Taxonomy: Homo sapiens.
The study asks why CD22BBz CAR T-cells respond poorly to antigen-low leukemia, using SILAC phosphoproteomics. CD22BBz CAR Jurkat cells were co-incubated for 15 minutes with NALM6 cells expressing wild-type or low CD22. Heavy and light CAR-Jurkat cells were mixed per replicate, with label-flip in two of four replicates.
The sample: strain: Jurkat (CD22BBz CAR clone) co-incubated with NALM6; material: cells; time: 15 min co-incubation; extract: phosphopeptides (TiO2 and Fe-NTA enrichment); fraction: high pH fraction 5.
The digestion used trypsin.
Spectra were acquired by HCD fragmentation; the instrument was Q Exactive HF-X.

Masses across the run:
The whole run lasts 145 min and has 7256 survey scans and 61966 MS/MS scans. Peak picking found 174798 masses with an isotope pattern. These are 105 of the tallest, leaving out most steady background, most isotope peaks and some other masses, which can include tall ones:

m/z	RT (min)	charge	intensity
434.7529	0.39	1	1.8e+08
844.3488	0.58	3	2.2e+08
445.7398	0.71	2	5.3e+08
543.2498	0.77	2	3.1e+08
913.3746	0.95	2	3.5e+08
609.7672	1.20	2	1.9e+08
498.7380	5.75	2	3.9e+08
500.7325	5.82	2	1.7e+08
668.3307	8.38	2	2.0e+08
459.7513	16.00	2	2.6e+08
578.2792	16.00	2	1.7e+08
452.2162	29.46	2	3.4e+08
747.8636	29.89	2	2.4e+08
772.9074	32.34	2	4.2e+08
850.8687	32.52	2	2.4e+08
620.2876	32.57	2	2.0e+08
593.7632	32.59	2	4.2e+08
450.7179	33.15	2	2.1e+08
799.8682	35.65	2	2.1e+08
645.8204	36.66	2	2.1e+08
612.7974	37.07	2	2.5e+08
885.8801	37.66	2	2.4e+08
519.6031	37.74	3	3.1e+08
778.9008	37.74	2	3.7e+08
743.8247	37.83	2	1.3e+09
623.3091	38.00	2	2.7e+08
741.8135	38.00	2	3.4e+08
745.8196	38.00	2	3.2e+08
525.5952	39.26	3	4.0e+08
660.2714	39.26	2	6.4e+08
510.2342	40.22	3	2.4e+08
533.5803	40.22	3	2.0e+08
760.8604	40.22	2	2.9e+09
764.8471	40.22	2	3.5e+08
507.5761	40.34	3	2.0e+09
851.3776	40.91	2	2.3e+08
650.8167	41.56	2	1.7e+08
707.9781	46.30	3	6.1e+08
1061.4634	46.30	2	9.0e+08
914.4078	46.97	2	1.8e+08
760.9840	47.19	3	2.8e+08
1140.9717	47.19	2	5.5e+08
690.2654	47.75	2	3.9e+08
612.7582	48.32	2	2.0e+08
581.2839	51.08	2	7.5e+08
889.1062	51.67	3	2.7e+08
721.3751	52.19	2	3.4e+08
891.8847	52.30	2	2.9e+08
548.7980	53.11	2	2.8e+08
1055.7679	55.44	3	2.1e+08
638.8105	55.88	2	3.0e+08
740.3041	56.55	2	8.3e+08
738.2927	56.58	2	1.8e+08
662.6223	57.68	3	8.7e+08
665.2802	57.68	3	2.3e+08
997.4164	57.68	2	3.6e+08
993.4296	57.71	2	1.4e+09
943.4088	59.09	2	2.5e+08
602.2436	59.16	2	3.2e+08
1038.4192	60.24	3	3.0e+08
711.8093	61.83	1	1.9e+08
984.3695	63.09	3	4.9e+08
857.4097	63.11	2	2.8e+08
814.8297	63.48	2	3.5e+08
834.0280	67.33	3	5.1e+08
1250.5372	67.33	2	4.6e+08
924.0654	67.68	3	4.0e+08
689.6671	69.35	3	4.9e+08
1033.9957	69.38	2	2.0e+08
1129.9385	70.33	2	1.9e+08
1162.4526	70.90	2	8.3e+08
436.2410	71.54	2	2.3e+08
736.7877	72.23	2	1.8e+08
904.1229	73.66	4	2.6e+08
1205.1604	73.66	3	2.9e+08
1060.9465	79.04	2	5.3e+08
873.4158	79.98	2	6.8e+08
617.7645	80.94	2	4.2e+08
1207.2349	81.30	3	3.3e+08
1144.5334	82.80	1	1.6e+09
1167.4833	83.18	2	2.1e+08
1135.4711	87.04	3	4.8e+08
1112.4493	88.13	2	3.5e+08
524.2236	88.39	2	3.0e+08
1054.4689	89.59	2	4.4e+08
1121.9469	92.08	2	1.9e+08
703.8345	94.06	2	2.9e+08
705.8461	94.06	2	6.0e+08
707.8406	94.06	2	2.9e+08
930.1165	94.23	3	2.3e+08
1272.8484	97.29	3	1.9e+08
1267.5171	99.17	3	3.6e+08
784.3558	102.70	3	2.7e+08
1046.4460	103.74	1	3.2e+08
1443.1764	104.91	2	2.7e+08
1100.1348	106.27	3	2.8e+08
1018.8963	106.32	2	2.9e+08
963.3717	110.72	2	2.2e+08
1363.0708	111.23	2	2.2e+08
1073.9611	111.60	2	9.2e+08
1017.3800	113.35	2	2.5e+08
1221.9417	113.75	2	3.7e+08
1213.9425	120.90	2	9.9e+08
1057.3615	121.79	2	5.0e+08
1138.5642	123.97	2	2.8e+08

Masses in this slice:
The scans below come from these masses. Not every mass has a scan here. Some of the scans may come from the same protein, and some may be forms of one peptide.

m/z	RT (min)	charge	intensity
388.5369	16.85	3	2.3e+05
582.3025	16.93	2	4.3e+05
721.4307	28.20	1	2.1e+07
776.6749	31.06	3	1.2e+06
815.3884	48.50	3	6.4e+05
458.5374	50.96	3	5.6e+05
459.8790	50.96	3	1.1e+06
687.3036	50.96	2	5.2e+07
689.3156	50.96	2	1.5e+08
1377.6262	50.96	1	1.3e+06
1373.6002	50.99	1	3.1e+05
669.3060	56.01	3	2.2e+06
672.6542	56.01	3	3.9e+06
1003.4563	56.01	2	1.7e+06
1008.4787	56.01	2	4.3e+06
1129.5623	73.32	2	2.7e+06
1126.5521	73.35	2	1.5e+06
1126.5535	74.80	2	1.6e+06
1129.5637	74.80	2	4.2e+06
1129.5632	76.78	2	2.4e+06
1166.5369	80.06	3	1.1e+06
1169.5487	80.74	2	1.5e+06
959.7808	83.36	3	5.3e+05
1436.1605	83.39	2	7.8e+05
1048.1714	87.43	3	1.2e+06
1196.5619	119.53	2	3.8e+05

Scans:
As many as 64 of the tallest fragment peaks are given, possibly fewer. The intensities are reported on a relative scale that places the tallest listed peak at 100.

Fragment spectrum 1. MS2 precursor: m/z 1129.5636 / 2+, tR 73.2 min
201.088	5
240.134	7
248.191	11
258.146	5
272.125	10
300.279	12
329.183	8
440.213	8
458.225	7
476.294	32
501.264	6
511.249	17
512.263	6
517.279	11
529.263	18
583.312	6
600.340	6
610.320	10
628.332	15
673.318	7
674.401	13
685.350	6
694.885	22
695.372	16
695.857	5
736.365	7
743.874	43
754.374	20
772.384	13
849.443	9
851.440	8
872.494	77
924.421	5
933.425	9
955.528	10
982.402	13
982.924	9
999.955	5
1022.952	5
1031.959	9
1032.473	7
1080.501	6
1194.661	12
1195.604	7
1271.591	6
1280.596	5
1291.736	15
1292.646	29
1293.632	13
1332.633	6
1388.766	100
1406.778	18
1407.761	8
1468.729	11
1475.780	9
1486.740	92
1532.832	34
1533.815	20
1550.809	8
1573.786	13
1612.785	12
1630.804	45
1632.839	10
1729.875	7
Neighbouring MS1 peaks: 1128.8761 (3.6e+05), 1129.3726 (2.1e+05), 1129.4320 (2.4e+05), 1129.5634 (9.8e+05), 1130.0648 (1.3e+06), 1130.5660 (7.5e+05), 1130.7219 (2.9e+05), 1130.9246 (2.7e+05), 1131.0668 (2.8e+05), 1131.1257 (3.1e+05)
What each peak is: 476.29 [y4+], 674.40 [y6+], 872.49 [y8+], 1195.60 [y11+], 1292.65 [y12+], 1486.74 [y14+], 743.87 [y14++], 1573.79 [y15+], 1630.80 [y16+], 1729.88 [y17+], 258.15 [b3+], 329.18 [b4+], 458.23 [b5+], 529.26 [b6+], 628.33 [b7+], 685.35 [b8+], 772.38 [b9+], 955.53 [y9-H3PO4+], 1194.66 [y12-H3PO4+], 1388.77 [y14-H3PO4+], 1468.73 [y14-H2O+], 694.89 [y14-H3PO4++], 1475.78 [y15-H3PO4+], 1532.83 [y16-H3PO4+], 1612.79 [y16-H2O+], 240.13 [b3-H2O+], 440.21 [b5-H2O+], 511.25 [b6-H2O+], 610.32 [b7-H2O+], 754.37 [b9-H2O+], 851.44 [b10-H2O+], 501.26 [a6+], 600.34 [a7+], 201.09 [internal AE], 272.13 [internal AEA]
Peptide candidates: {"GSLAEAVGSPPPAAT(+79.97)PTPTPPTR(+6.02)": 0.99}
Source protein: Epsin-1 (EPN1, Q9Y6I3)

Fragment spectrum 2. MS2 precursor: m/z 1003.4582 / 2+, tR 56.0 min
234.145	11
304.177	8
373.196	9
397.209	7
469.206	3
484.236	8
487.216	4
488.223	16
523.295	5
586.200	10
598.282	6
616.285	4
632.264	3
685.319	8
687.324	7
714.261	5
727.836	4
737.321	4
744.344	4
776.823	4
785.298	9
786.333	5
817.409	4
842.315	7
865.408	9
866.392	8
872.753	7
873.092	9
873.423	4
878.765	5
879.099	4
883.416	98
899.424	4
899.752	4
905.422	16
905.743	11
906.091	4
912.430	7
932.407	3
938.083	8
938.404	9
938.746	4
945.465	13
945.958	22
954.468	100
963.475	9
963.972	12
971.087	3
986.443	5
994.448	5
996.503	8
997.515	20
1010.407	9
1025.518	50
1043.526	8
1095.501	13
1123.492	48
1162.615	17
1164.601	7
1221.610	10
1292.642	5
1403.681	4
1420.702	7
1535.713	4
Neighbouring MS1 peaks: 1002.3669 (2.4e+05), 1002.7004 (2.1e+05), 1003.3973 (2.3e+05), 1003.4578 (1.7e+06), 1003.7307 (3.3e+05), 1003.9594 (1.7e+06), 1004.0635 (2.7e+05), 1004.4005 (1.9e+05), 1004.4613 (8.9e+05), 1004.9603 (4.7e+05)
What each peak is: 234.15 [y2+], 397.21 [y3+], 484.24 [y4+], 598.28 [y5+], 685.32 [y6+], 883.42 [y8+], 996.50 [y9+], 1164.60 [y11+], 1221.61 [y12+], 1292.64 [y13+], 1420.70 [y14+], 1535.71 [y15+], 304.18 [b2+], 586.20 [b4+], 714.26 [b5+], 785.30 [b6+], 842.32 [b7+], 1010.41 [b9+], 1123.49 [b10+], 865.41 [y8-H2O+], 866.39 [y8-NH3+], 1403.68 [y14-NH3+], 373.20 [b3-H3PO4+], 488.22 [b4-H3PO4+], 616.29 [b5-H3PO4+], 687.32 [b6-H3PO4+], 744.34 [b7-H3PO4+], 912.43 [b9-H3PO4+], 1025.52 [b10-H3PO4+], 1095.50 [a10+], 954.47 [precursor-H3PO4++], 994.45 [precursor-H2O++], 487.22 [internal PTSNS]
Peptide candidates: {"RFS(+79.97)DQAGPAIPTSNSYSK": 0.99}
Source protein: Isoform 13 of Serine/threonine-protein kinase MARK2 (MARK2, Q7KZI7-13)

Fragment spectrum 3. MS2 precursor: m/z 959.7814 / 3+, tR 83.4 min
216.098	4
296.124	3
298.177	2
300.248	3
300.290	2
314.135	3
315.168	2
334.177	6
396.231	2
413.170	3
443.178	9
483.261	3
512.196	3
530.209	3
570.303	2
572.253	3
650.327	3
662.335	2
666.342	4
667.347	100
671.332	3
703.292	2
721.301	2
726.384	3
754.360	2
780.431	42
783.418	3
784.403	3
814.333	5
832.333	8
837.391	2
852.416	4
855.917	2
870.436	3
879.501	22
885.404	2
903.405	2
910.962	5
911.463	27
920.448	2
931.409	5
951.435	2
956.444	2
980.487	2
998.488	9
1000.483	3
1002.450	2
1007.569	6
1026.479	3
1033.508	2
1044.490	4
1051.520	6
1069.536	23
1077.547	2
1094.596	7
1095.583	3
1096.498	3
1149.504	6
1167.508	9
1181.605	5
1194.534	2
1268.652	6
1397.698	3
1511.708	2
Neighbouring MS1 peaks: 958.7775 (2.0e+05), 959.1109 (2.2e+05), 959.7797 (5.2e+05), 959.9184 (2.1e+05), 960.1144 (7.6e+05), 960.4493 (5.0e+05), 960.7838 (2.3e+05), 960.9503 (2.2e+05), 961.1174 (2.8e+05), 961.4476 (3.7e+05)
What each peak is: 396.23 [y3+], 483.26 [y4+], 570.30 [y5+], 667.35 [y6+], 334.18 [y6++], 780.43 [y7+], 879.50 [y8+], 1007.57 [y9+], 1094.60 [y10+], 1181.61 [y11+], 1268.65 [y12+], 1397.70 [y13+], 855.92 [y16++], 1167.51 [b12+], 650.33 [y6-NH3+], 1077.55 [y10-NH3+], 298.18 [b3-H2O+], 726.38 [b7-H3PO4+], 783.42 [b8-H3PO4+], 870.44 [b9-H3PO4+], 998.49 [b11-H3PO4+], 1069.54 [b12-H3PO4+], 1149.50 [b12-H2O+], 1511.71 [b16-H3PO4+], 216.10 [internal SQ], 296.12 [internal PSE-H2O], 314.14 [internal PSE], 315.17 [internal SQV], 443.18 [internal PSEE], 530.21 [internal PSEES]
Peptide candidates: {"ITTLS(+79.97)PMGSGAAPSEESSSQVLPSSSQR(+6.02)": 0.35, "ITT(+79.97)LSPMGSGAAPSEESSSQVLPSSSQR(+6.02)": 0.30, "IT(+79.97)TLSPMGSGAAPSEESSSQVLPSSSQR(+6.02)": 0.20, "ITTLSPMGS(+79.97)GAAPSEESSSQVLPSSSQR(+6.02)": 0.10}
The fragments leave the site open.
Source protein: KAT8 regulatory NSL complex subunit 3 (KANSL3, Q9P2N6)

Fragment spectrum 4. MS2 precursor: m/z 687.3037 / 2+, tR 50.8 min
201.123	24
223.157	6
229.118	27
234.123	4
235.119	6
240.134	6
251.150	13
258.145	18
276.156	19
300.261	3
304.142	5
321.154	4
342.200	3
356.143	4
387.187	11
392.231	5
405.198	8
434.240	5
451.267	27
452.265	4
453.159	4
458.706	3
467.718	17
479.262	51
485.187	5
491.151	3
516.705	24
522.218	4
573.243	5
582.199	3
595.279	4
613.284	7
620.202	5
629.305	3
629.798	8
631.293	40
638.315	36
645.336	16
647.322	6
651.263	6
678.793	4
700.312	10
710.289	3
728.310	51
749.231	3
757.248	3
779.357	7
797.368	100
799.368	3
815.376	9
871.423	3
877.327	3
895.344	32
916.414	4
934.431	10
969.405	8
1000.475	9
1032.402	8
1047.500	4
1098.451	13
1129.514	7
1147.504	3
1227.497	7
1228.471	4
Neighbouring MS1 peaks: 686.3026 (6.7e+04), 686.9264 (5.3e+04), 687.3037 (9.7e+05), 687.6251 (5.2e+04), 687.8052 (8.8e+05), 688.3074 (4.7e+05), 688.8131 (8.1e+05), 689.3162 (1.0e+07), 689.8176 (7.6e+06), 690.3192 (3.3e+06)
What each peak is: 276.16 [y2+], 405.20 [y3+], 631.29 [y5+], 895.34 [y7+], 1032.40 [y8+], 516.71 [y8++], 573.24 [y9++], 229.12 [b2+], 342.20 [b3+], 479.26 [b4+], 969.41 [b8+], 1098.45 [b9+], 1227.50 [b10+], 258.15 [y2-H2O+], 387.19 [y3-H2O+], 613.28 [y5-H2O+], 700.31 [y6-H3PO4+], 797.37 [y7-H3PO4+], 877.33 [y7-H2O+], 934.43 [y8-H3PO4+], 467.72 [y8-H3PO4++], 645.34 [b6-H3PO4+], 871.42 [b8-H3PO4+], 1000.48 [b9-H3PO4+], 1129.51 [b10-H3PO4+], 201.12 [a2+], 451.27 [a4+], 638.32 [precursor-H3PO4++], 678.79 [precursor-NH3++], 223.16 [internal LH-CO], 235.12 [internal HP], 251.15 [internal LH], 356.14 [internal PEE], 485.19 [internal PEEE], 491.15 [internal PS(+79.97)PE]
Peptide candidates: {"DLLHPS(+79.97)PEEEK": 0.99}
Source protein: Small ribosomal subunit protein eS27 (RPS27, P42677)

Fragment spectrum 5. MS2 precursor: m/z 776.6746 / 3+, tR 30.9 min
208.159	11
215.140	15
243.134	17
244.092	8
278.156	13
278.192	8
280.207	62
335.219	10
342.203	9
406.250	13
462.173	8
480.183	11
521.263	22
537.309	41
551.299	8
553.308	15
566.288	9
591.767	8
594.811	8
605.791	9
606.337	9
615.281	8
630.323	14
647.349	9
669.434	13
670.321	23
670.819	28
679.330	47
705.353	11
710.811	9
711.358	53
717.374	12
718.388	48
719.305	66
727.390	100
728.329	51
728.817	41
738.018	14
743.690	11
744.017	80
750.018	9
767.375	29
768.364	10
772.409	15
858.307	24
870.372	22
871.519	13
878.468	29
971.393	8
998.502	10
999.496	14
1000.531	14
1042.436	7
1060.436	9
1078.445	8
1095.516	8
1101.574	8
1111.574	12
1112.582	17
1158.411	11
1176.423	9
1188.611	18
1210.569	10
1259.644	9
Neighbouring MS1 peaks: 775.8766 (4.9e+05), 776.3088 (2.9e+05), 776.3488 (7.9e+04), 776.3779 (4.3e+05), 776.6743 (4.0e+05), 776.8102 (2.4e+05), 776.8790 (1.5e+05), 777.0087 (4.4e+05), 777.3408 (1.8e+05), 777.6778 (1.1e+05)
What each peak is: 537.31 [y5+], 669.43 [y6+], 335.22 [y6++], 1000.53 [y9+], 1101.57 [y10+], 551.30 [y10++], 1188.61 [y11+], 594.81 [y11++], 1259.64 [y12+], 630.32 [y12++], 278.16 [b2+], 858.31 [b7-H3PO4+], 971.39 [b8-H3PO4+], 1042.44 [b9-H3PO4+], 744.02 [precursor-H3PO4+++], 480.18 [internal S(+79.97)QLA]
Peptide candidates: {"R(+6.02)DS(+79.97)SES(+79.97)QLASTESDK(+4.03)PTTGR(+6.02)": 0.30, "R(+6.02)DSS(+79.97)ES(+79.97)QLASTESDK(+4.03)PTTGR(+6.02)": 0.30, "R(+6.02)DS(+79.97)S(+79.97)ESQLASTESDK(+4.03)PTTGR(+6.02)": 0.25}
The fragments leave the site open.
Source protein: Protein ARK2N (ARK2N, Q96B23)

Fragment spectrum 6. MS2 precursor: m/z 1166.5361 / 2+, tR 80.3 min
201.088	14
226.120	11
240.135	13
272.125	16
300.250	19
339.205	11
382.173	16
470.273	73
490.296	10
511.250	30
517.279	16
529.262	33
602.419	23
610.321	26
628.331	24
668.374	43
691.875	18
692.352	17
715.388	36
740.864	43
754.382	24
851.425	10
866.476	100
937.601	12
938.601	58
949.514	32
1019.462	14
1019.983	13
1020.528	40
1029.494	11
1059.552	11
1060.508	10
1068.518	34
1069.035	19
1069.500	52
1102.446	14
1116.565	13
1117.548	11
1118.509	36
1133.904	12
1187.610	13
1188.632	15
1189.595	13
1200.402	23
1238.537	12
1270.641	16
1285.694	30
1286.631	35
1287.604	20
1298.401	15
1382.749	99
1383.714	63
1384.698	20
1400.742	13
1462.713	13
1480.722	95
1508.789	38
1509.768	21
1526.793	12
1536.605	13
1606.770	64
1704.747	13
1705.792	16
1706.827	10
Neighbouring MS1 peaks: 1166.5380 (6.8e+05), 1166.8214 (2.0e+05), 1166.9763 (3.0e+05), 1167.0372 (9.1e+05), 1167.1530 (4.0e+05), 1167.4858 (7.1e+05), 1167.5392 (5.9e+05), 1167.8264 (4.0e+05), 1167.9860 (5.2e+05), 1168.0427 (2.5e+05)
Against scan 1, the neutral mass is about 73.95 Da heavier. Shared peaks include scan 1's b6+ and b7+. Shifted by that mass: scan 1's y16+ to 1704.75.
What each peak is: 470.27 [y4+], 668.37 [y6+], 866.48 [y8+], 1480.72 [y14+], 740.86 [y14++], 1704.75 [y16+], 529.26 [b6+], 628.33 [b7+], 949.51 [y9-H3PO4+], 1188.63 [y12-H3PO4+], 1285.69 [y13-H3PO4+], 1382.75 [y14-H3PO4+], 1462.71 [y14-H2O+], 691.88 [y14-H3PO4++], 1606.77 [y16-H3PO4+], 240.14 [b3-H2O+], 511.25 [b6-H2O+], 610.32 [b7-H2O+], 754.38 [b9-H3PO4+], 851.43 [b10-H3PO4+], 1116.57 [b13-H3PO4+], 1187.61 [b14-H3PO4+], 1117.55 [precursor-H3PO4++], 201.09 [internal AE], 272.13 [internal AEA]
Peptide candidates: {"GSLAEAVGS(+79.97)PPPAAT(+79.97)PTPTPPTR": 0.90}
Source protein: Epsin-1 (EPN1, Q9Y6I3)

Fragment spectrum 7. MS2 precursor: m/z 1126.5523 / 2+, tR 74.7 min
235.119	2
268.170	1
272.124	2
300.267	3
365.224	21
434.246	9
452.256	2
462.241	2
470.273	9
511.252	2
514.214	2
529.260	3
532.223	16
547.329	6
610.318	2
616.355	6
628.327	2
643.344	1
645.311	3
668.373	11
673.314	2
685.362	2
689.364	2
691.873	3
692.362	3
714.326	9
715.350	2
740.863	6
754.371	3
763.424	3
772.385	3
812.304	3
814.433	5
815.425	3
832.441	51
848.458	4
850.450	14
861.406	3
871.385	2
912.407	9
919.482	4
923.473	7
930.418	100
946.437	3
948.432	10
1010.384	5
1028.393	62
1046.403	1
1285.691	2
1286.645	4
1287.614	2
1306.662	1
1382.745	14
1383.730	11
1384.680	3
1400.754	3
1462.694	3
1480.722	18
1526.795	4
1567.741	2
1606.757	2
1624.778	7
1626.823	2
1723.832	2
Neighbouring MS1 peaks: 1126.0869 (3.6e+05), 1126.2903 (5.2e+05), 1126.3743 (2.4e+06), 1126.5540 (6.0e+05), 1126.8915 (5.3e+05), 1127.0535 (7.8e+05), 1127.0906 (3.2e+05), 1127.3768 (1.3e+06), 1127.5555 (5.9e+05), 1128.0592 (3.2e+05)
Relative to scan 6, this peptide measures about 79.97 Da lighter. The peaks in common include scan 6's b6+, b7+, y4+, y6+, y14+ and y14++. Shifted by that mass: that scan's y16+ to 1624.78.
What each peak is: 470.27 [y4+], 668.37 [y6+], 946.44 [y8+], 1480.72 [y14+], 740.86 [y14++], 1567.74 [y15+], 1624.78 [y16+], 1723.83 [y17+], 529.26 [b6+], 628.33 [b7+], 685.36 [b8+], 772.39 [b9+], 1306.66 [b15+], 452.26 [y4-H2O+], 848.46 [y8-H3PO4+], 1285.69 [y13-H3PO4+], 643.34 [y13-H3PO4++], 1382.75 [y14-H3PO4+], 1462.69 [y14-H2O+], 691.87 [y14-H3PO4++], 1526.80 [y16-H3PO4+], 1606.76 [y16-H2O+], 511.25 [b6-H2O+], 610.32 [b7-H2O+], 754.37 [b9-H2O+], 272.12 [internal AEA]
Peptide candidates: {"GSLAEAVGSPPPAATPT(+79.97)PTPPTR": 0.85}
Source protein: Epsin-1 (EPN1, Q9Y6I3)

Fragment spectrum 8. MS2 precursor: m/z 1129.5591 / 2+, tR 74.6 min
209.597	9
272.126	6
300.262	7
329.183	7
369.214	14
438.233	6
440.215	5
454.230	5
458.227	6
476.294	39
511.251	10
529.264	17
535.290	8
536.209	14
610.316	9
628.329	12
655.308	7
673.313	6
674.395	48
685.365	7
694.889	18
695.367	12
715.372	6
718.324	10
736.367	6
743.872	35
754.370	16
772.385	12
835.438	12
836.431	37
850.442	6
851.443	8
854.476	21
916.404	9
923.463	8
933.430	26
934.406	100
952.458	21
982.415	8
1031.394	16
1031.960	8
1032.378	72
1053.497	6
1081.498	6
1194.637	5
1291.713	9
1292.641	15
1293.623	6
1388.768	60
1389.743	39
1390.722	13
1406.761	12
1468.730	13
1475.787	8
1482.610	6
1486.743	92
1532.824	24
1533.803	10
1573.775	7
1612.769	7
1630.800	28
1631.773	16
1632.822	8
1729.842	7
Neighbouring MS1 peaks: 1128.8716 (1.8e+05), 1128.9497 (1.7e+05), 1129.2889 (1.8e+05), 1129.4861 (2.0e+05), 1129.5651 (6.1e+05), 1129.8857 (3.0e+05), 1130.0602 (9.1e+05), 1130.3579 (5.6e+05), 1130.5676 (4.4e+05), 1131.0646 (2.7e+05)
Same precursor as scan 1. A modification may sit on another residue here, which would move the fragments between the two sites. Shared peaks include that scan's b9+, y4+, y6+, y12+, y14+, y14++, y15+ and y16+.
What each peak is: 476.29 [y4+], 674.40 [y6+], 952.46 [y8+], 1292.64 [y12+], 1486.74 [y14+], 743.87 [y14++], 1573.78 [y15+], 1630.80 [y16+], 329.18 [b4+], 458.23 [b5+], 529.26 [b6+], 628.33 [b7+], 772.39 [b9+], 854.48 [y8-H3PO4+], 1291.71 [y13-H3PO4+], 1388.77 [y14-H3PO4+], 1468.73 [y14-H2O+], 694.89 [y14-H3PO4++], 1475.79 [y15-H3PO4+], 1532.82 [y16-H3PO4+], 440.22 [b5-H2O+], 511.25 [b6-H2O+], 610.32 [b7-H2O+], 754.37 [b9-H2O+], 272.13 [internal AEA], 438.23 [internal PPAAT], 535.29 [internal PPPAAT]
Peptide candidates: {"GSLAEAVGSPPPAATPT(+79.97)PTPPTR(+6.02)": 0.95}
Source protein: Epsin-1 (EPN1, Q9Y6I3)

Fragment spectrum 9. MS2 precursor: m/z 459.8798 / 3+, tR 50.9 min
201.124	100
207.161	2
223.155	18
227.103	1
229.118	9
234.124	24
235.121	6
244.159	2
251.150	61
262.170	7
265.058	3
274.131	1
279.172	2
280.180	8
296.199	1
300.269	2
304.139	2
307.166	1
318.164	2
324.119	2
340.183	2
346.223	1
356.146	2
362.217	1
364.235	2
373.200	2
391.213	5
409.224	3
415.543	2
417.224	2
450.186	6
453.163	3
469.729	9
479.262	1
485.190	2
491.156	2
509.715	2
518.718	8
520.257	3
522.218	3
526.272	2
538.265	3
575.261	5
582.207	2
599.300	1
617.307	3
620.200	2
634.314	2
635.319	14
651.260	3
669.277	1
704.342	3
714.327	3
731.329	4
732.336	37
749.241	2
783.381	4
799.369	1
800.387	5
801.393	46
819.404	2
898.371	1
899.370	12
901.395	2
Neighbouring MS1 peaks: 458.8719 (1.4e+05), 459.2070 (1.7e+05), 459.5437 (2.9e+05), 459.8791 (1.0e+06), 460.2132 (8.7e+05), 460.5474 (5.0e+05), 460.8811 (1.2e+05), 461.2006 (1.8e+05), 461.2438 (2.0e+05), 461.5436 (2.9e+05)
Compared with scan 4, the neutral mass is about 4.02 Da heavier. Shared peaks include scan 4's b2+ and b4+. Shifted by that mass, divided by the ion's charge: that scan's y2+ to 280.18, y3+ to 409.22, y5+ to 635.32, y7+ to 899.37, y8++ to 518.72.
What each peak is: 280.18 [y2+], 409.22 [y3+], 538.27 [y4+], 635.32 [y5+], 318.16 [y5++], 899.37 [y7+], 450.19 [y7++], 518.72 [y8++], 575.26 [y9++], 229.12 [b2+], 479.26 [b4+], 262.17 [y2-H2O+], 391.21 [y3-H2O+], 520.26 [y4-H2O+], 617.31 [y5-H2O+], 704.34 [y6-H3PO4+], 801.39 [y7-H3PO4+], 469.73 [y8-H3PO4++], 509.72 [y8-H2O++], 526.27 [y9-H3PO4++], 201.12 [a2+], 223.16 [internal LH-CO], 227.10 [internal PE], 235.12 [internal HP], 251.15 [internal LH], 265.06 [internal PS(+79.97)], 356.15 [internal PEE], 364.24 [internal LLH], 485.19 [internal PEEE], 491.16 [internal PS(+79.97)PE], 620.20 [internal PS(+79.97)PEE], 749.24 [internal PS(+79.97)PEEE]
Peptide candidates: {"DLLHPS(+79.97)PEEEK(+4.03)": 0.99}
Source protein: Small ribosomal subunit protein eS27 (RPS27, P42677)

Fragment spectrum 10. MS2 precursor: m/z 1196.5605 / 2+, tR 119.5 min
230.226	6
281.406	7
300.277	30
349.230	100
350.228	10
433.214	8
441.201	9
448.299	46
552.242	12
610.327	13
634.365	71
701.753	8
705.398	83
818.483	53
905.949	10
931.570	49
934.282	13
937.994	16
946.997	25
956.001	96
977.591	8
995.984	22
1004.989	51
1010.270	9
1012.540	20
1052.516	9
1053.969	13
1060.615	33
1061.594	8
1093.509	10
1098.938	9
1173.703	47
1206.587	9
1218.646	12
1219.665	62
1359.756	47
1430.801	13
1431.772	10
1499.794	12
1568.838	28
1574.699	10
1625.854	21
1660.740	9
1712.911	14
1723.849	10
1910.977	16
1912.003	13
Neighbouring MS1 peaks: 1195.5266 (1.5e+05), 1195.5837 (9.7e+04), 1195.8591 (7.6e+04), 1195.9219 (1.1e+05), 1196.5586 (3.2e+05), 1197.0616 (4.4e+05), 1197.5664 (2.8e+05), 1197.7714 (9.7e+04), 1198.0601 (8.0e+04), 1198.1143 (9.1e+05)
What each peak is: 349.23 [y3+], 448.30 [y4+], 634.37 [y6+], 705.40 [y7+], 818.48 [y8+], 931.57 [y9+], 1060.62 [y10+], 1173.70 [y11+], 1359.76 [y13+], 1430.80 [y14+], 1053.97 [y20++], 1723.85 [y17-H2O+], 905.95 [y18-H3PO4++], 1004.99 [y20-H3PO4++], 610.33 [b7-H3PO4+]
Peptide candidates: {"TALPTS(+79.97)GSS(+79.97)AGELELLAGEVPAR(+6.02)": 0.35, "TALPTS(+79.97)GS(+79.97)SAGELELLAGEVPAR(+6.02)": 0.25, "TALPTSGS(+79.97)S(+79.97)AGELELLAGEVPAR(+6.02)": 0.20, "TALPT(+79.97)SGSS(+79.97)AGELELLAGEVPAR(+6.02)": 0.10}
The fragments leave the site open.
Source protein: Epsin-1 (EPN1, Q9Y6I3)

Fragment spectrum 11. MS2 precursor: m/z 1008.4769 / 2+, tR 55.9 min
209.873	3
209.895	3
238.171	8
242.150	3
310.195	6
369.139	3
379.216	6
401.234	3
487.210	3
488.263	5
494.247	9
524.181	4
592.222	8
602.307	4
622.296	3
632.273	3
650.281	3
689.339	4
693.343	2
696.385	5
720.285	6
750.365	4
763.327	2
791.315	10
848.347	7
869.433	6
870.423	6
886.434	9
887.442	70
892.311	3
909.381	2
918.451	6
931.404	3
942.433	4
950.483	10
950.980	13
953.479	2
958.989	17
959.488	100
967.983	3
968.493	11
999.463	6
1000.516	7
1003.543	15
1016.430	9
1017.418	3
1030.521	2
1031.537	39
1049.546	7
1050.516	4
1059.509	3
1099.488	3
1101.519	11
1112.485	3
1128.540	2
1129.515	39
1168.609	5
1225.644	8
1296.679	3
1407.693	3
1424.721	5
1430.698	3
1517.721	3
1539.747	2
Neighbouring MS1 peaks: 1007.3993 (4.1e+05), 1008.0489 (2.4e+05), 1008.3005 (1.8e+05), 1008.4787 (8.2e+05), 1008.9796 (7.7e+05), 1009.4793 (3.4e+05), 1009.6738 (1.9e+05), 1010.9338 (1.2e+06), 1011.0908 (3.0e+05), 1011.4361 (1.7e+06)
What each peak is: 238.17 [y2+], 401.23 [y3+], 488.26 [y4+], 602.31 [y5+], 689.34 [y6+], 887.44 [y8+], 1000.52 [y9+], 1168.61 [y11+], 1225.64 [y12+], 1296.68 [y13+], 1424.72 [y14+], 1539.75 [y15+], 310.20 [b2+], 592.22 [b4+], 720.29 [b5+], 791.32 [b6+], 848.35 [b7+], 1016.43 [b9+], 1129.52 [b10+], 869.43 [y8-H2O+], 870.42 [y8-NH3+], 1407.69 [y14-NH3+], 379.22 [b3-H3PO4+], 494.25 [b4-H3PO4+], 622.30 [b5-H3PO4+], 693.34 [b6-H3PO4+], 750.37 [b7-H3PO4+], 918.45 [b9-H3PO4+], 1031.54 [b10-H3PO4+], 1112.49 [b10-NH3+], 1430.70 [b14-H3PO4+], 1517.72 [b15-H3PO4+], 763.33 [a6+], 1101.52 [a10+], 959.49 [precursor-H3PO4++], 999.46 [precursor-H2O++], 650.28 [internal PTSNSY]
Peptide candidates: {"R(+6.02)FS(+79.97)DQAGPAIPTSNSYSK(+4.03)": 0.99}
Source protein: Isoform 13 of Serine/threonine-protein kinase MARK2 (MARK2, Q7KZI7-13)

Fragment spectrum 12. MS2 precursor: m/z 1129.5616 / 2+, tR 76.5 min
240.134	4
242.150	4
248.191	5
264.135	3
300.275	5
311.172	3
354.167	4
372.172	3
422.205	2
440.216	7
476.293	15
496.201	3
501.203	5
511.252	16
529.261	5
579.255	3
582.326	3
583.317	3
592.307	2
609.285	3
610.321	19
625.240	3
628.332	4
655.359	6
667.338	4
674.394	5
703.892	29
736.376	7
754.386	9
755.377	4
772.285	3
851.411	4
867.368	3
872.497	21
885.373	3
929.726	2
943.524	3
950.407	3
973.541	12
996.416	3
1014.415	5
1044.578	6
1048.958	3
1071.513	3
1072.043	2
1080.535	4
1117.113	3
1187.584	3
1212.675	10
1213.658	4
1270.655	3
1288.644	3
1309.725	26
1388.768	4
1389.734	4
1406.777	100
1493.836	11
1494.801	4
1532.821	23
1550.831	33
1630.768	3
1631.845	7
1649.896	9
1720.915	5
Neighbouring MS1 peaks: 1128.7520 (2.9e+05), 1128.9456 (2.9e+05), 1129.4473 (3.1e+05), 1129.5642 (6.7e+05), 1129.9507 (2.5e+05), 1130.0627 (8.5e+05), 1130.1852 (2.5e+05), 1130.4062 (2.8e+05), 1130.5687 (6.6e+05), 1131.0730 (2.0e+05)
Same precursor as scan 1, but 3 min later. A modification may sit on another residue here, which would move the fragments between the two sites. Recurring here: scan 1's y4+, y6+ and y8+.
What each peak is: 476.29 [y4+], 674.39 [y6+], 872.50 [y8+], 973.54 [y9+], 1044.58 [y10+], 1212.68 [y12+], 1309.73 [y13+], 655.36 [y13++], 1406.78 [y14+], 703.89 [y14++], 1550.83 [y16+], 1649.90 [y17+], 1388.77 [y14-H2O+], 1532.82 [y16-H2O+], 240.13 [b3-H3PO4+], 311.17 [b4-H3PO4+], 440.22 [b5-H3PO4+], 511.25 [b6-H3PO4+], 610.32 [b7-H3PO4+], 667.34 [b8-H3PO4+], 1288.64 [b15-H3PO4+]
Peptide candidates: {"GS(+79.97)LAEAVGSPPPAATPTPTPPTR(+6.02)": 0.90, "GSLAEAVGS(+79.97)PPPAATPTPTPPTR(+6.02)": 0.10}
The fragments leave the site open.
Source protein: Epsin-1 (EPN1, Q9Y6I3)

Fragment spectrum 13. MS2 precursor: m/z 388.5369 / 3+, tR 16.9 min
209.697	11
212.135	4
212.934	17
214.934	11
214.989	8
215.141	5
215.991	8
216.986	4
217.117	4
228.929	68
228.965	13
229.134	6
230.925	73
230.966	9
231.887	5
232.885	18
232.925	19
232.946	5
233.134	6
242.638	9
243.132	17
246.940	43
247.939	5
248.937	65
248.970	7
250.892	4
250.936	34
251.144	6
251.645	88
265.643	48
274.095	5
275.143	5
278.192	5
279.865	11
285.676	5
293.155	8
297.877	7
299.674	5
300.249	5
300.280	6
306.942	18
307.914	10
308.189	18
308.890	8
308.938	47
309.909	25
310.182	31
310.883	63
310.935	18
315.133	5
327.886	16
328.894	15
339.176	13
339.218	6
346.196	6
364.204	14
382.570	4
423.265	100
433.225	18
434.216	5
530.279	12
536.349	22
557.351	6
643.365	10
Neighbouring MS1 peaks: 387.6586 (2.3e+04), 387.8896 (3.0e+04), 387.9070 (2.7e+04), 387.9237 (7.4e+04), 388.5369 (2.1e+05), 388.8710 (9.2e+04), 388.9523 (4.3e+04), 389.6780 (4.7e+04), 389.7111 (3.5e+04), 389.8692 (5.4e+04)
What each peak is: 310.18 [y2+], 423.27 [y3+], 212.14 [y3++], 536.35 [y4+], 364.20 [b3+], 293.16 [y2-NH3+], 233.13 [b2-NH3+], 346.20 [b3-H2O+], 433.23 [b4-H3PO4+], 217.12 [b4-H3PO4++], 530.28 [b5-H3PO4+], 265.64 [b5-H3PO4++], 643.37 [b6-H3PO4+]
Peptide candidates: {"SR(+6.02)NS(+79.97)PLLER(+6.02)": 0.98}
Source protein: Isoform 13 of Serine/threonine-protein kinase MARK2 (MARK2, Q7KZI7-13) (or a close relative)

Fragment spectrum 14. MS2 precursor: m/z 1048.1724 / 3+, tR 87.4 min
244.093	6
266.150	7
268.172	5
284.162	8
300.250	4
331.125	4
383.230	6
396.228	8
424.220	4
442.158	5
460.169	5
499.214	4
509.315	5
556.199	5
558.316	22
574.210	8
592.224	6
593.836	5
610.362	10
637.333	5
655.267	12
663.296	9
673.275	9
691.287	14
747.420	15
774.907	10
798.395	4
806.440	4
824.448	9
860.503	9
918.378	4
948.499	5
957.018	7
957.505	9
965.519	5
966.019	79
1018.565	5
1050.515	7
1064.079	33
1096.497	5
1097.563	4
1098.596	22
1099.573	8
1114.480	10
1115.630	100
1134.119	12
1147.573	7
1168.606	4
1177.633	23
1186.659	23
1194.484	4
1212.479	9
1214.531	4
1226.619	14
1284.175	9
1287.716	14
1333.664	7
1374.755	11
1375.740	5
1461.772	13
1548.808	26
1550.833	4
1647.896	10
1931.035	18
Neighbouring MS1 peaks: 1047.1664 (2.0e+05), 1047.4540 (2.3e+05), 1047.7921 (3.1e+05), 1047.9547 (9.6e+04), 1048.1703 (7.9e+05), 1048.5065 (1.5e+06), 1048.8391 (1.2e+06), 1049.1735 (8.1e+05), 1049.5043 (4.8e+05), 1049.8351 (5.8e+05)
What each peak is: 268.17 [y2+], 396.23 [y3+], 509.32 [y4+], 610.36 [y5+], 747.42 [y6+], 860.50 [y7+], 1018.57 [y9+], 1115.63 [y10+], 558.32 [y10++], 1186.66 [y11+], 593.84 [y11++], 1287.72 [y12+], 1374.76 [y13+], 1461.77 [y14+], 1548.81 [y15+], 774.91 [y15++], 1647.90 [y16+], 824.45 [y16++], 1931.04 [y19+], 966.02 [y19++], 1064.08 [y21++], 1147.57 [y22++], 1226.62 [y24++], 592.22 [b7+], 691.29 [b8+], 1212.48 [b13+], 1098.60 [y10-NH3+], 957.02 [y19-H2O++], 957.51 [y19-NH3++], 1134.12 [y23-H3PO4++], 1177.63 [y24-H3PO4++], 1284.18 [y27-H3PO4++], 244.09 [b3-H2O+], 331.13 [b4-H2O+], 460.17 [b5-H2O+], 574.21 [b7-H2O+], 673.28 [b8-H2O+], 918.38 [b11-H3PO4+], 1194.48 [b13-H2O+], 663.30 [a8+], 266.15 [internal VPS-H2O], 284.16 [internal VPS], 383.23 [internal VPSV]
Peptide candidates: {"SSSSEGGVSAS(+79.97)PVPSVVSSSTAPSALHTLQSR(+6.02)": 0.99}
Source protein: KAT8 regulatory NSL complex subunit 3 (KANSL3, Q9P2N6)

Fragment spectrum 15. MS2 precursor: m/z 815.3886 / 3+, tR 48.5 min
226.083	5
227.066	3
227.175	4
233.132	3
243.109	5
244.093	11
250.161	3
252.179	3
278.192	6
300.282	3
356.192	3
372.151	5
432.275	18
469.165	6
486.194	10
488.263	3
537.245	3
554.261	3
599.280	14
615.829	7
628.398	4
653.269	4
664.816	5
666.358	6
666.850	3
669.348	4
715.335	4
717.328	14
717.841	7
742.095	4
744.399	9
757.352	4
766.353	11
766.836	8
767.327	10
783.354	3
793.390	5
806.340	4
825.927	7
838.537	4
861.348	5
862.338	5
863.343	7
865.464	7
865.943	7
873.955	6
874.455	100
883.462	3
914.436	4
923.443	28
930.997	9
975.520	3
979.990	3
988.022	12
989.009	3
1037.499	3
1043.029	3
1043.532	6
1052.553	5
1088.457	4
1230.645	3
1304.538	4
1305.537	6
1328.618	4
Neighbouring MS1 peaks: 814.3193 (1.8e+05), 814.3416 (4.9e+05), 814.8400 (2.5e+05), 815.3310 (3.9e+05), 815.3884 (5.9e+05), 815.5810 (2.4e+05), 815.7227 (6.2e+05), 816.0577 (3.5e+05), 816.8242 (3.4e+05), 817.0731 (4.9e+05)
What each peak is: 1328.62 [y12+], 664.82 [y12++], 715.34 [y13++], 793.39 [y15++], 923.44 [y17++], 979.99 [y18++], 244.09 [b2+], 372.15 [b3+], 486.19 [b4+], 599.28 [b5+], 975.52 [y9-H3PO4+], 488.26 [y9-H3PO4++], 1230.65 [y12-H3PO4+], 615.83 [y12-H3PO4++], 666.36 [y13-H3PO4++], 744.40 [y15-H3PO4++], 825.93 [y16-H3PO4++], 874.46 [y17-H3PO4++], 914.44 [y17-H2O++], 931.00 [y18-H3PO4++], 988.02 [y19-H3PO4++], 226.08 [b2-H2O+], 227.07 [b2-NH3+], 469.17 [b4-NH3+], 243.11 [internal QN], 356.19 [internal QNL]
Peptide candidates: {"DQQNLPYGVTPASPSGHS(+79.97)QGR(+6.02)R(+6.02)": 0.35, "DQQNLPYGVTPASPS(+79.97)GHSQGR(+6.02)R(+6.02)": 0.30, "DQQNLPYGVTPAS(+79.97)PSGHSQGR(+6.02)R(+6.02)": 0.20}
The fragments leave the site open.
Source protein: Isoform 13 of Serine/threonine-protein kinase MARK2 (MARK2, Q7KZI7-13) (or a close relative)

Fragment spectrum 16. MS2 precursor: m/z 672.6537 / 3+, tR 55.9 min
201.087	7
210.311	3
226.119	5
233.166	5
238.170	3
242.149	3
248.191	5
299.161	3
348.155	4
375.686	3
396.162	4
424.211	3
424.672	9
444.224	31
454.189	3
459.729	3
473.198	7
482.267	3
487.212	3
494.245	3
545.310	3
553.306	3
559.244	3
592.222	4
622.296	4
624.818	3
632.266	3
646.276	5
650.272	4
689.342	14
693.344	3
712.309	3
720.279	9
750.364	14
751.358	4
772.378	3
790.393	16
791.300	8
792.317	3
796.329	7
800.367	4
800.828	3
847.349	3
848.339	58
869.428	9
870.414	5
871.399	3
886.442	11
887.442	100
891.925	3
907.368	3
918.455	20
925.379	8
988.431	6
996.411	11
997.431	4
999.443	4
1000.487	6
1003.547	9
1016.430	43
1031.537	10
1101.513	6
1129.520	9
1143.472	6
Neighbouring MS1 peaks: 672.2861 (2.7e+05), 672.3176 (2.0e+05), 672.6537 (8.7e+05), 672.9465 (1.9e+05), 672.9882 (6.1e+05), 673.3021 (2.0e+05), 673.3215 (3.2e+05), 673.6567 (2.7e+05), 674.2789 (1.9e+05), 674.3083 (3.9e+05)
The same neutral mass as scan 11, in a different charge state and at about the same time. Shared peaks include that scan's b4+, b5+, b7+, b9+, b10+, y2+, y6+ and y8+.
What each peak is: 238.17 [y2+], 689.34 [y6+], 790.39 [y7+], 887.44 [y8+], 444.22 [y8++], 592.22 [b4+], 720.28 [b5+], 396.16 [b6++], 848.34 [b7+], 424.67 [b7++], 473.20 [b8++], 1016.43 [b9+], 1129.52 [b10+], 772.38 [y7-H2O+], 869.43 [y8-H2O+], 870.41 [y8-NH3+], 494.25 [b4-H3PO4+], 622.30 [b5-H3PO4+], 693.34 [b6-H3PO4+], 750.36 [b7-H3PO4+], 375.69 [b7-H3PO4++], 424.21 [b8-H3PO4++], 918.46 [b9-H3PO4+], 459.73 [b9-H3PO4++], 1031.54 [b10-H3PO4+], 988.43 [a9+], 1101.51 [a10+], 226.12 [internal AGP], 487.21 [internal PTSNS]
Peptide candidates: {"R(+6.02)FS(+79.97)DQAGPAIPTSNSYSK(+4.03)": 0.99}
Source protein: Isoform 13 of Serine/threonine-protein kinase MARK2 (MARK2, Q7KZI7-13)

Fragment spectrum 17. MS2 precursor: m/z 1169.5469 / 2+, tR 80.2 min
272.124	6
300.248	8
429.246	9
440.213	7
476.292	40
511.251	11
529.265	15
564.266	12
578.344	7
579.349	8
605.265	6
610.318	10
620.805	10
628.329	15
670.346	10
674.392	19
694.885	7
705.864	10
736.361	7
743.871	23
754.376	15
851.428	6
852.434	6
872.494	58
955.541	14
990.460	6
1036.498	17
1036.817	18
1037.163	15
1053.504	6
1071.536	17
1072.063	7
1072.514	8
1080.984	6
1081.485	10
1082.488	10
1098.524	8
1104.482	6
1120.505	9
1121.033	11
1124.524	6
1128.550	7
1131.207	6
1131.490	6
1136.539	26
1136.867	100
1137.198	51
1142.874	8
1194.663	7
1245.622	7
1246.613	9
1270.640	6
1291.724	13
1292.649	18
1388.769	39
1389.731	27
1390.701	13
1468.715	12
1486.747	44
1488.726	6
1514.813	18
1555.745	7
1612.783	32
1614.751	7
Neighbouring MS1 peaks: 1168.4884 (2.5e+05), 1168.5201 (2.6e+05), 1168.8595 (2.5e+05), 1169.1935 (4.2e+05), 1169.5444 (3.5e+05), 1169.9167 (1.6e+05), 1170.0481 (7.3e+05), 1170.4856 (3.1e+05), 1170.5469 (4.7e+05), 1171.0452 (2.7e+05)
Relative to scan 1, this peptide measures about 79.97 Da heavier. Shared peaks include scan 1's b6+, b7+, y4+, y6+, y8+, y12+, y14+ and y14++.
What each peak is: 476.29 [y4+], 674.39 [y6+], 872.49 [y8+], 1053.50 [y9+], 1124.52 [y10+], 1292.65 [y12+], 1486.75 [y14+], 743.87 [y14++], 529.27 [b6+], 628.33 [b7+], 955.54 [y9-H3PO4+], 1194.66 [y12-H3PO4+], 1291.72 [y13-H3PO4+], 1388.77 [y14-H3PO4+], 1468.72 [y14-H2O+], 694.89 [y14-H3PO4++], 1555.75 [y15-H3PO4+], 1612.78 [y16-H3PO4+], 440.21 [b5-H2O+], 511.25 [b6-H2O+], 610.32 [b7-H2O+], 754.38 [b9-H3PO4+], 851.43 [b10-H3PO4+], 272.12 [internal AEA], 852.43 [b10-H3PO4+ isotope]
Peptide candidates: {"GSLAEAVGS(+79.97)PPPAAT(+79.97)PTPTPPTR(+6.02)": 0.99}
Source protein: Epsin-1 (EPN1, Q9Y6I3)

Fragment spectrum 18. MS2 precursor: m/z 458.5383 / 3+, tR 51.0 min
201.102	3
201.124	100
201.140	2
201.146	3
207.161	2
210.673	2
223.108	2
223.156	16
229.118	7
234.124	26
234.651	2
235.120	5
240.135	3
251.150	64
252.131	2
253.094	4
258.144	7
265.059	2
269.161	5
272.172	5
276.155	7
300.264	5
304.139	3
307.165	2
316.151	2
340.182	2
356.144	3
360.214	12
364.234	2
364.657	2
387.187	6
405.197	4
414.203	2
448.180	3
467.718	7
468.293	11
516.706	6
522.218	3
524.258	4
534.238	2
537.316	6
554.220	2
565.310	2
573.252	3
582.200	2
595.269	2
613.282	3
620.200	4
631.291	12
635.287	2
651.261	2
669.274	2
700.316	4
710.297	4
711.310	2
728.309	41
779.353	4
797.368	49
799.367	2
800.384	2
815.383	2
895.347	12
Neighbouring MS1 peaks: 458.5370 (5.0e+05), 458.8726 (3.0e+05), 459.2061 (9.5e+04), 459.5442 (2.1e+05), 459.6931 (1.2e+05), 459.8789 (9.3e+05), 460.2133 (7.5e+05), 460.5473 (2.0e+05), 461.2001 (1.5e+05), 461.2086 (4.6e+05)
The same neutral mass as scan 4, at another charge and at about the same time. The peaks in common include scan 4's b2+, y2+, y3+, y5+, y7+, y8++ and y9++.
What each peak is: 276.16 [y2+], 405.20 [y3+], 534.24 [y4+], 631.29 [y5+], 316.15 [y5++], 895.35 [y7+], 448.18 [y7++], 516.71 [y8++], 573.25 [y9++], 229.12 [b2+], 240.14 [b4++], 258.14 [y2-H2O+], 387.19 [y3-H2O+], 613.28 [y5-H2O+], 700.32 [y6-H3PO4+], 797.37 [y7-H3PO4+], 467.72 [y8-H3PO4++], 524.26 [y9-H3PO4++], 201.12 [a2+], 223.16 [internal LH-CO], 235.12 [internal HP], 251.15 [internal LH], 265.06 [internal PS(+79.97)], 356.14 [internal PEE], 364.23 [internal LLH], 620.20 [internal PS(+79.97)PEE]
Peptide candidates: {"DLLHPS(+79.97)PEEEK": 0.99}
Source protein: Small ribosomal subunit protein eS27 (RPS27, P42677)

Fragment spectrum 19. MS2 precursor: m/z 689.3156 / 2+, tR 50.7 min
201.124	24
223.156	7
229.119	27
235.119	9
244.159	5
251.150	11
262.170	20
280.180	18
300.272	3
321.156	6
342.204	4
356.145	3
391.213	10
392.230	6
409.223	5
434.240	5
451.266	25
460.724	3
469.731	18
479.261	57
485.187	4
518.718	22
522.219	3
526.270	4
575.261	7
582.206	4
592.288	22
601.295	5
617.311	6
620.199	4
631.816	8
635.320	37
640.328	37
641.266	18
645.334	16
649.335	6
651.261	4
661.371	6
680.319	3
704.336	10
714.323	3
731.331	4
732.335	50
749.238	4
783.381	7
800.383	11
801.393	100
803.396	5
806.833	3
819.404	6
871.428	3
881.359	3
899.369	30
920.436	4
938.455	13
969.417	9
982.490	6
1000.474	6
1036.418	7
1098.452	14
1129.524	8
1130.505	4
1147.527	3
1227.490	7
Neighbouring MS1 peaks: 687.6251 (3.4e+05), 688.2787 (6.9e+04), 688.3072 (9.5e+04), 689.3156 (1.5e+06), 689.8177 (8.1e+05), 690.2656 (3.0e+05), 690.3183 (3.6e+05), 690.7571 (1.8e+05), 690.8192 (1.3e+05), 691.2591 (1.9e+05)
Same neutral mass as scan 9, at another charge and at about the same time. The peaks in common include that scan's b2+, b4+, y2+, y3+, y5+, y7+, y8++ and y9++.
What each peak is: 280.18 [y2+], 409.22 [y3+], 635.32 [y5+], 899.37 [y7+], 518.72 [y8++], 575.26 [y9++], 229.12 [b2+], 342.20 [b3+], 479.26 [b4+], 969.42 [b8+], 1098.45 [b9+], 1227.49 [b10+], 262.17 [y2-H2O+], 391.21 [y3-H2O+], 617.31 [y5-H2O+], 704.34 [y6-H3PO4+], 801.39 [y7-H3PO4+], 881.36 [y7-H2O+], 938.46 [y8-H3PO4+], 469.73 [y8-H3PO4++], 526.27 [y9-H3PO4++], 645.33 [b6-H3PO4+], 871.43 [b8-H3PO4+], 1000.47 [b9-H3PO4+], 1129.52 [b10-H3PO4+], 201.12 [a2+], 451.27 [a4+], 640.33 [precursor-H3PO4++], 223.16 [internal LH-CO], 235.12 [internal HP], 251.15 [internal LH], 356.15 [internal PEE], 485.19 [internal PEEE], 620.20 [internal PS(+79.97)PEE], 749.24 [internal PS(+79.97)PEEE]
Peptide candidates: {"DLLHPS(+79.97)PEEEK(+4.03)": 0.99}
Source protein: Small ribosomal subunit protein eS27 (RPS27, P42677)

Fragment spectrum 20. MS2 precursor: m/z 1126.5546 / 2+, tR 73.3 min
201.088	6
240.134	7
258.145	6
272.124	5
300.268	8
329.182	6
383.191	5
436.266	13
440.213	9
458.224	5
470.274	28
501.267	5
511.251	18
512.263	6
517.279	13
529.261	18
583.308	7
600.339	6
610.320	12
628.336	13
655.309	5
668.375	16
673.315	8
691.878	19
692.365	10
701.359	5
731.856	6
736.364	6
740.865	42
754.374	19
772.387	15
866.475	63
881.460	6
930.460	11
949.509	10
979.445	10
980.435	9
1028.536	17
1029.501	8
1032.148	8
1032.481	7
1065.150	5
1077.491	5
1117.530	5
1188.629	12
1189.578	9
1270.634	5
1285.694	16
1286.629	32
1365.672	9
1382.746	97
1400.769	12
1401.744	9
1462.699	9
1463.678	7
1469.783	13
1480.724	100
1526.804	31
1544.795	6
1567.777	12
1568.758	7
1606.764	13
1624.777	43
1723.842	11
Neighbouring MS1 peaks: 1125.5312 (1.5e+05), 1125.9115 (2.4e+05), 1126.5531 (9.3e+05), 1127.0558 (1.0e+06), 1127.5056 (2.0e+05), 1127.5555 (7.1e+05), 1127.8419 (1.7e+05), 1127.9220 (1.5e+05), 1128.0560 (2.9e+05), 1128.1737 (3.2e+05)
The same precursor as scan 7. A modification may sit on another residue here, which would move the fragments between the two sites. Recurring here: that scan's b7+, b9+, y4+, y6+, y14+, y14++, y16+ and y17+.
What each peak is: 470.27 [y4+], 668.38 [y6+], 866.48 [y8+], 1189.58 [y11+], 1286.63 [y12+], 1480.72 [y14+], 740.87 [y14++], 1567.78 [y15+], 1624.78 [y16+], 1723.84 [y17+], 258.15 [b3+], 329.18 [b4+], 458.22 [b5+], 529.26 [b6+], 628.34 [b7+], 772.39 [b9+], 949.51 [y9-H3PO4+], 1188.63 [y12-H3PO4+], 1285.69 [y13-H3PO4+], 1365.67 [y13-H2O+], 1382.75 [y14-H3PO4+], 1462.70 [y14-H2O+], 1463.68 [y14-NH3+], 691.88 [y14-H3PO4++], 731.86 [y14-H2O++], 1469.78 [y15-H3PO4+], 1526.80 [y16-H3PO4+], 1606.76 [y16-H2O+], 240.13 [b3-H2O+], 440.21 [b5-H2O+], 511.25 [b6-H2O+], 610.32 [b7-H2O+], 754.37 [b9-H2O+], 501.27 [a6+], 600.34 [a7+], 1117.53 [precursor-H2O++], 201.09 [internal AE], 272.12 [internal AEA]
Peptide candidates: {"GSLAEAVGSPPPAAT(+79.97)PTPTPPTR": 0.99}
Source protein: Epsin-1 (EPN1, Q9Y6I3)

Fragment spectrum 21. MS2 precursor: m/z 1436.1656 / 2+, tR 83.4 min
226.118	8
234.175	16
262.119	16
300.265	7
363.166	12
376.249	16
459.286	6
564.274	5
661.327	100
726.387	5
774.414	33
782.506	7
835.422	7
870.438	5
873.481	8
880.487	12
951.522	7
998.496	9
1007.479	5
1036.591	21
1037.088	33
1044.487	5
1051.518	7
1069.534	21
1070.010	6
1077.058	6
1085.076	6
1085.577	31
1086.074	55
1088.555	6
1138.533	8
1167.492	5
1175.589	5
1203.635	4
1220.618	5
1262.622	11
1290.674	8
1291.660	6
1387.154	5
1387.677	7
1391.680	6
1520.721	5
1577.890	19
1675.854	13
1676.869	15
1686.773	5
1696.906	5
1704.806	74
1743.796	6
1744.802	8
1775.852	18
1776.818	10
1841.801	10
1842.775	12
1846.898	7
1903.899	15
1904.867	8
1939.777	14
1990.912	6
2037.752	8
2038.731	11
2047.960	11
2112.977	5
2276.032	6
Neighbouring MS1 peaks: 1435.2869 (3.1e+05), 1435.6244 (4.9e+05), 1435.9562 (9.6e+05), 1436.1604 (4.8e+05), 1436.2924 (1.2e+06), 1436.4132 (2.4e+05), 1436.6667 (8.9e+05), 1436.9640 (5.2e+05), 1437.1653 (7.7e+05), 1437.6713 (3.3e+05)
What each peak is: 564.27 [y5+], 661.33 [y6+], 774.41 [y7+], 873.48 [y8+], 1088.56 [y10+], 1175.59 [y11+], 1262.62 [y12+], 1391.68 [y13+], 1520.72 [y14+], 1704.81 [y16+], 1775.85 [y17+], 1846.90 [y18+], 1903.90 [y19+], 1990.91 [y20+], 2047.96 [y21+], 2276.03 [y23+], 1138.53 [y23++], 1167.49 [b12+], 1686.77 [y16-H2O+], 726.39 [b7-H3PO4+], 870.44 [b9-H3PO4+], 998.50 [b11-H3PO4+], 1069.53 [b12-H3PO4+], 2112.98 [b22-H3PO4+], 1387.15 [precursor-H3PO4++]
Peptide candidates: {"ITTLS(+79.97)PMGSGAAPSEESSSQVLPSSSQR": 0.85, "ITT(+79.97)LSPMGSGAAPSEESSSQVLPSSSQR": 0.10, "IT(+79.97)TLSPMGSGAAPSEESSSQVLPSSSQR": 0.05}
The fragments leave the site open.
Source protein: KAT8 regulatory NSL complex subunit 3 (KANSL3, Q9P2N6)

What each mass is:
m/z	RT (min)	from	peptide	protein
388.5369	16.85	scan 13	SR(+6.02)NS(+79.97)PLLER(+6.02)	MARK2 (or a close relative)
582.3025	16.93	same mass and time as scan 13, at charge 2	SR(+6.02)NS(+79.97)PLLER(+6.02)	MARK2 (or a close relative)
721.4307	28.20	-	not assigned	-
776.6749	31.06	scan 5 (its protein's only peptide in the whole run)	R(+6.02)DS(+79.97)SES(+79.97)QLASTESDK(+4.03)PTTGR(+6.02) (site uncertain)	ARK2N (rests on one peptide)
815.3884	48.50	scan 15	DQQNLPYGVTPASPSGHS(+79.97)QGR(+6.02)R(+6.02) (site uncertain)	MARK2 (or a close relative)
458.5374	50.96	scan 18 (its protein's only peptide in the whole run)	DLLHPS(+79.97)PEEEK	RPS27 (rests on one peptide)
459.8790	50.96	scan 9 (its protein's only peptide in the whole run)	DLLHPS(+79.97)PEEEK(+4.03)	RPS27 (rests on one peptide)
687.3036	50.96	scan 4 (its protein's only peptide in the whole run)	DLLHPS(+79.97)PEEEK	RPS27 (rests on one peptide)
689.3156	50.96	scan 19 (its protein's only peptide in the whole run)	DLLHPS(+79.97)PEEEK(+4.03)	RPS27 (rests on one peptide)
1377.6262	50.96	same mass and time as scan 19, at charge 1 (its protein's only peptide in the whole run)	DLLHPS(+79.97)PEEEK(+4.03)	RPS27 (rests on one peptide)
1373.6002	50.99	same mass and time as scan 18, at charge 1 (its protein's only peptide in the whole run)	DLLHPS(+79.97)PEEEK	RPS27 (rests on one peptide)
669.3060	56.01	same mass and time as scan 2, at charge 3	RFS(+79.97)DQAGPAIPTSNSYSK	MARK2
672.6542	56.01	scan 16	R(+6.02)FS(+79.97)DQAGPAIPTSNSYSK(+4.03)	MARK2
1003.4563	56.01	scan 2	RFS(+79.97)DQAGPAIPTSNSYSK	MARK2
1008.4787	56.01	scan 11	R(+6.02)FS(+79.97)DQAGPAIPTSNSYSK(+4.03)	MARK2
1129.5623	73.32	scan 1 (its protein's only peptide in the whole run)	GSLAEAVGSPPPAAT(+79.97)PTPTPPTR(+6.02)	EPN1 (rests on one peptide)
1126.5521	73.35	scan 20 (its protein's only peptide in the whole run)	GSLAEAVGSPPPAAT(+79.97)PTPTPPTR	EPN1 (rests on one peptide)
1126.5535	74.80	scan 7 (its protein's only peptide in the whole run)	GSLAEAVGSPPPAATPT(+79.97)PTPPTR	EPN1 (rests on one peptide)
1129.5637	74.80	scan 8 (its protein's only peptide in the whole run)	GSLAEAVGSPPPAATPT(+79.97)PTPPTR(+6.02)	EPN1 (rests on one peptide)
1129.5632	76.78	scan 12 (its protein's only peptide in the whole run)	GS(+79.97)LAEAVGSPPPAATPTPTPPTR(+6.02) (site uncertain)	EPN1 (rests on one peptide)
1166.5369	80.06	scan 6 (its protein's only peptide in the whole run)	GSLAEAVGS(+79.97)PPPAAT(+79.97)PTPTPPTR	EPN1 (rests on one peptide)
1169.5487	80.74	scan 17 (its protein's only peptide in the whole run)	GSLAEAVGS(+79.97)PPPAAT(+79.97)PTPTPPTR(+6.02)	EPN1 (rests on one peptide)
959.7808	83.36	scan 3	ITTLS(+79.97)PMGSGAAPSEESSSQVLPSSSQR(+6.02) (site uncertain)	KANSL3
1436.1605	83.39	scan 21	ITTLS(+79.97)PMGSGAAPSEESSSQVLPSSSQR (site uncertain)	KANSL3
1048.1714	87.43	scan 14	SSSSEGGVSAS(+79.97)PVPSVVSSSTAPSALHTLQSR(+6.02)	KANSL3
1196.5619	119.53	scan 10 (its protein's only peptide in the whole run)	TALPTS(+79.97)GSS(+79.97)AGELELLAGEVPAR(+6.02) (site uncertain)	EPN1 (rests on one peptide)

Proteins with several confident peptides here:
- Scans 1, 6, 7, 8, 10, 12, 17 and 20: 2 peptides of Epsin-1 (EPN1, Q9Y6I3). These scans cover residues 412-434 and 446-468 of its 576 residues.
- Scans 2, 11, 13, 15 and 16: 3 peptides of Isoform 13 of Serine/threonine-protein kinase MARK2 (MARK2, Q7KZI7-13). These scans cover residues 374-391, 449-457 and 519-540 of its 691 residues. 2 of the peptides could also come from a close relative.
- Scans 3, 14 and 21: 2 peptides of KAT8 regulatory NSL complex subunit 3 (KANSL3, Q9P2N6). These scans cover residues 700-731 and 872-899 of its 904 residues.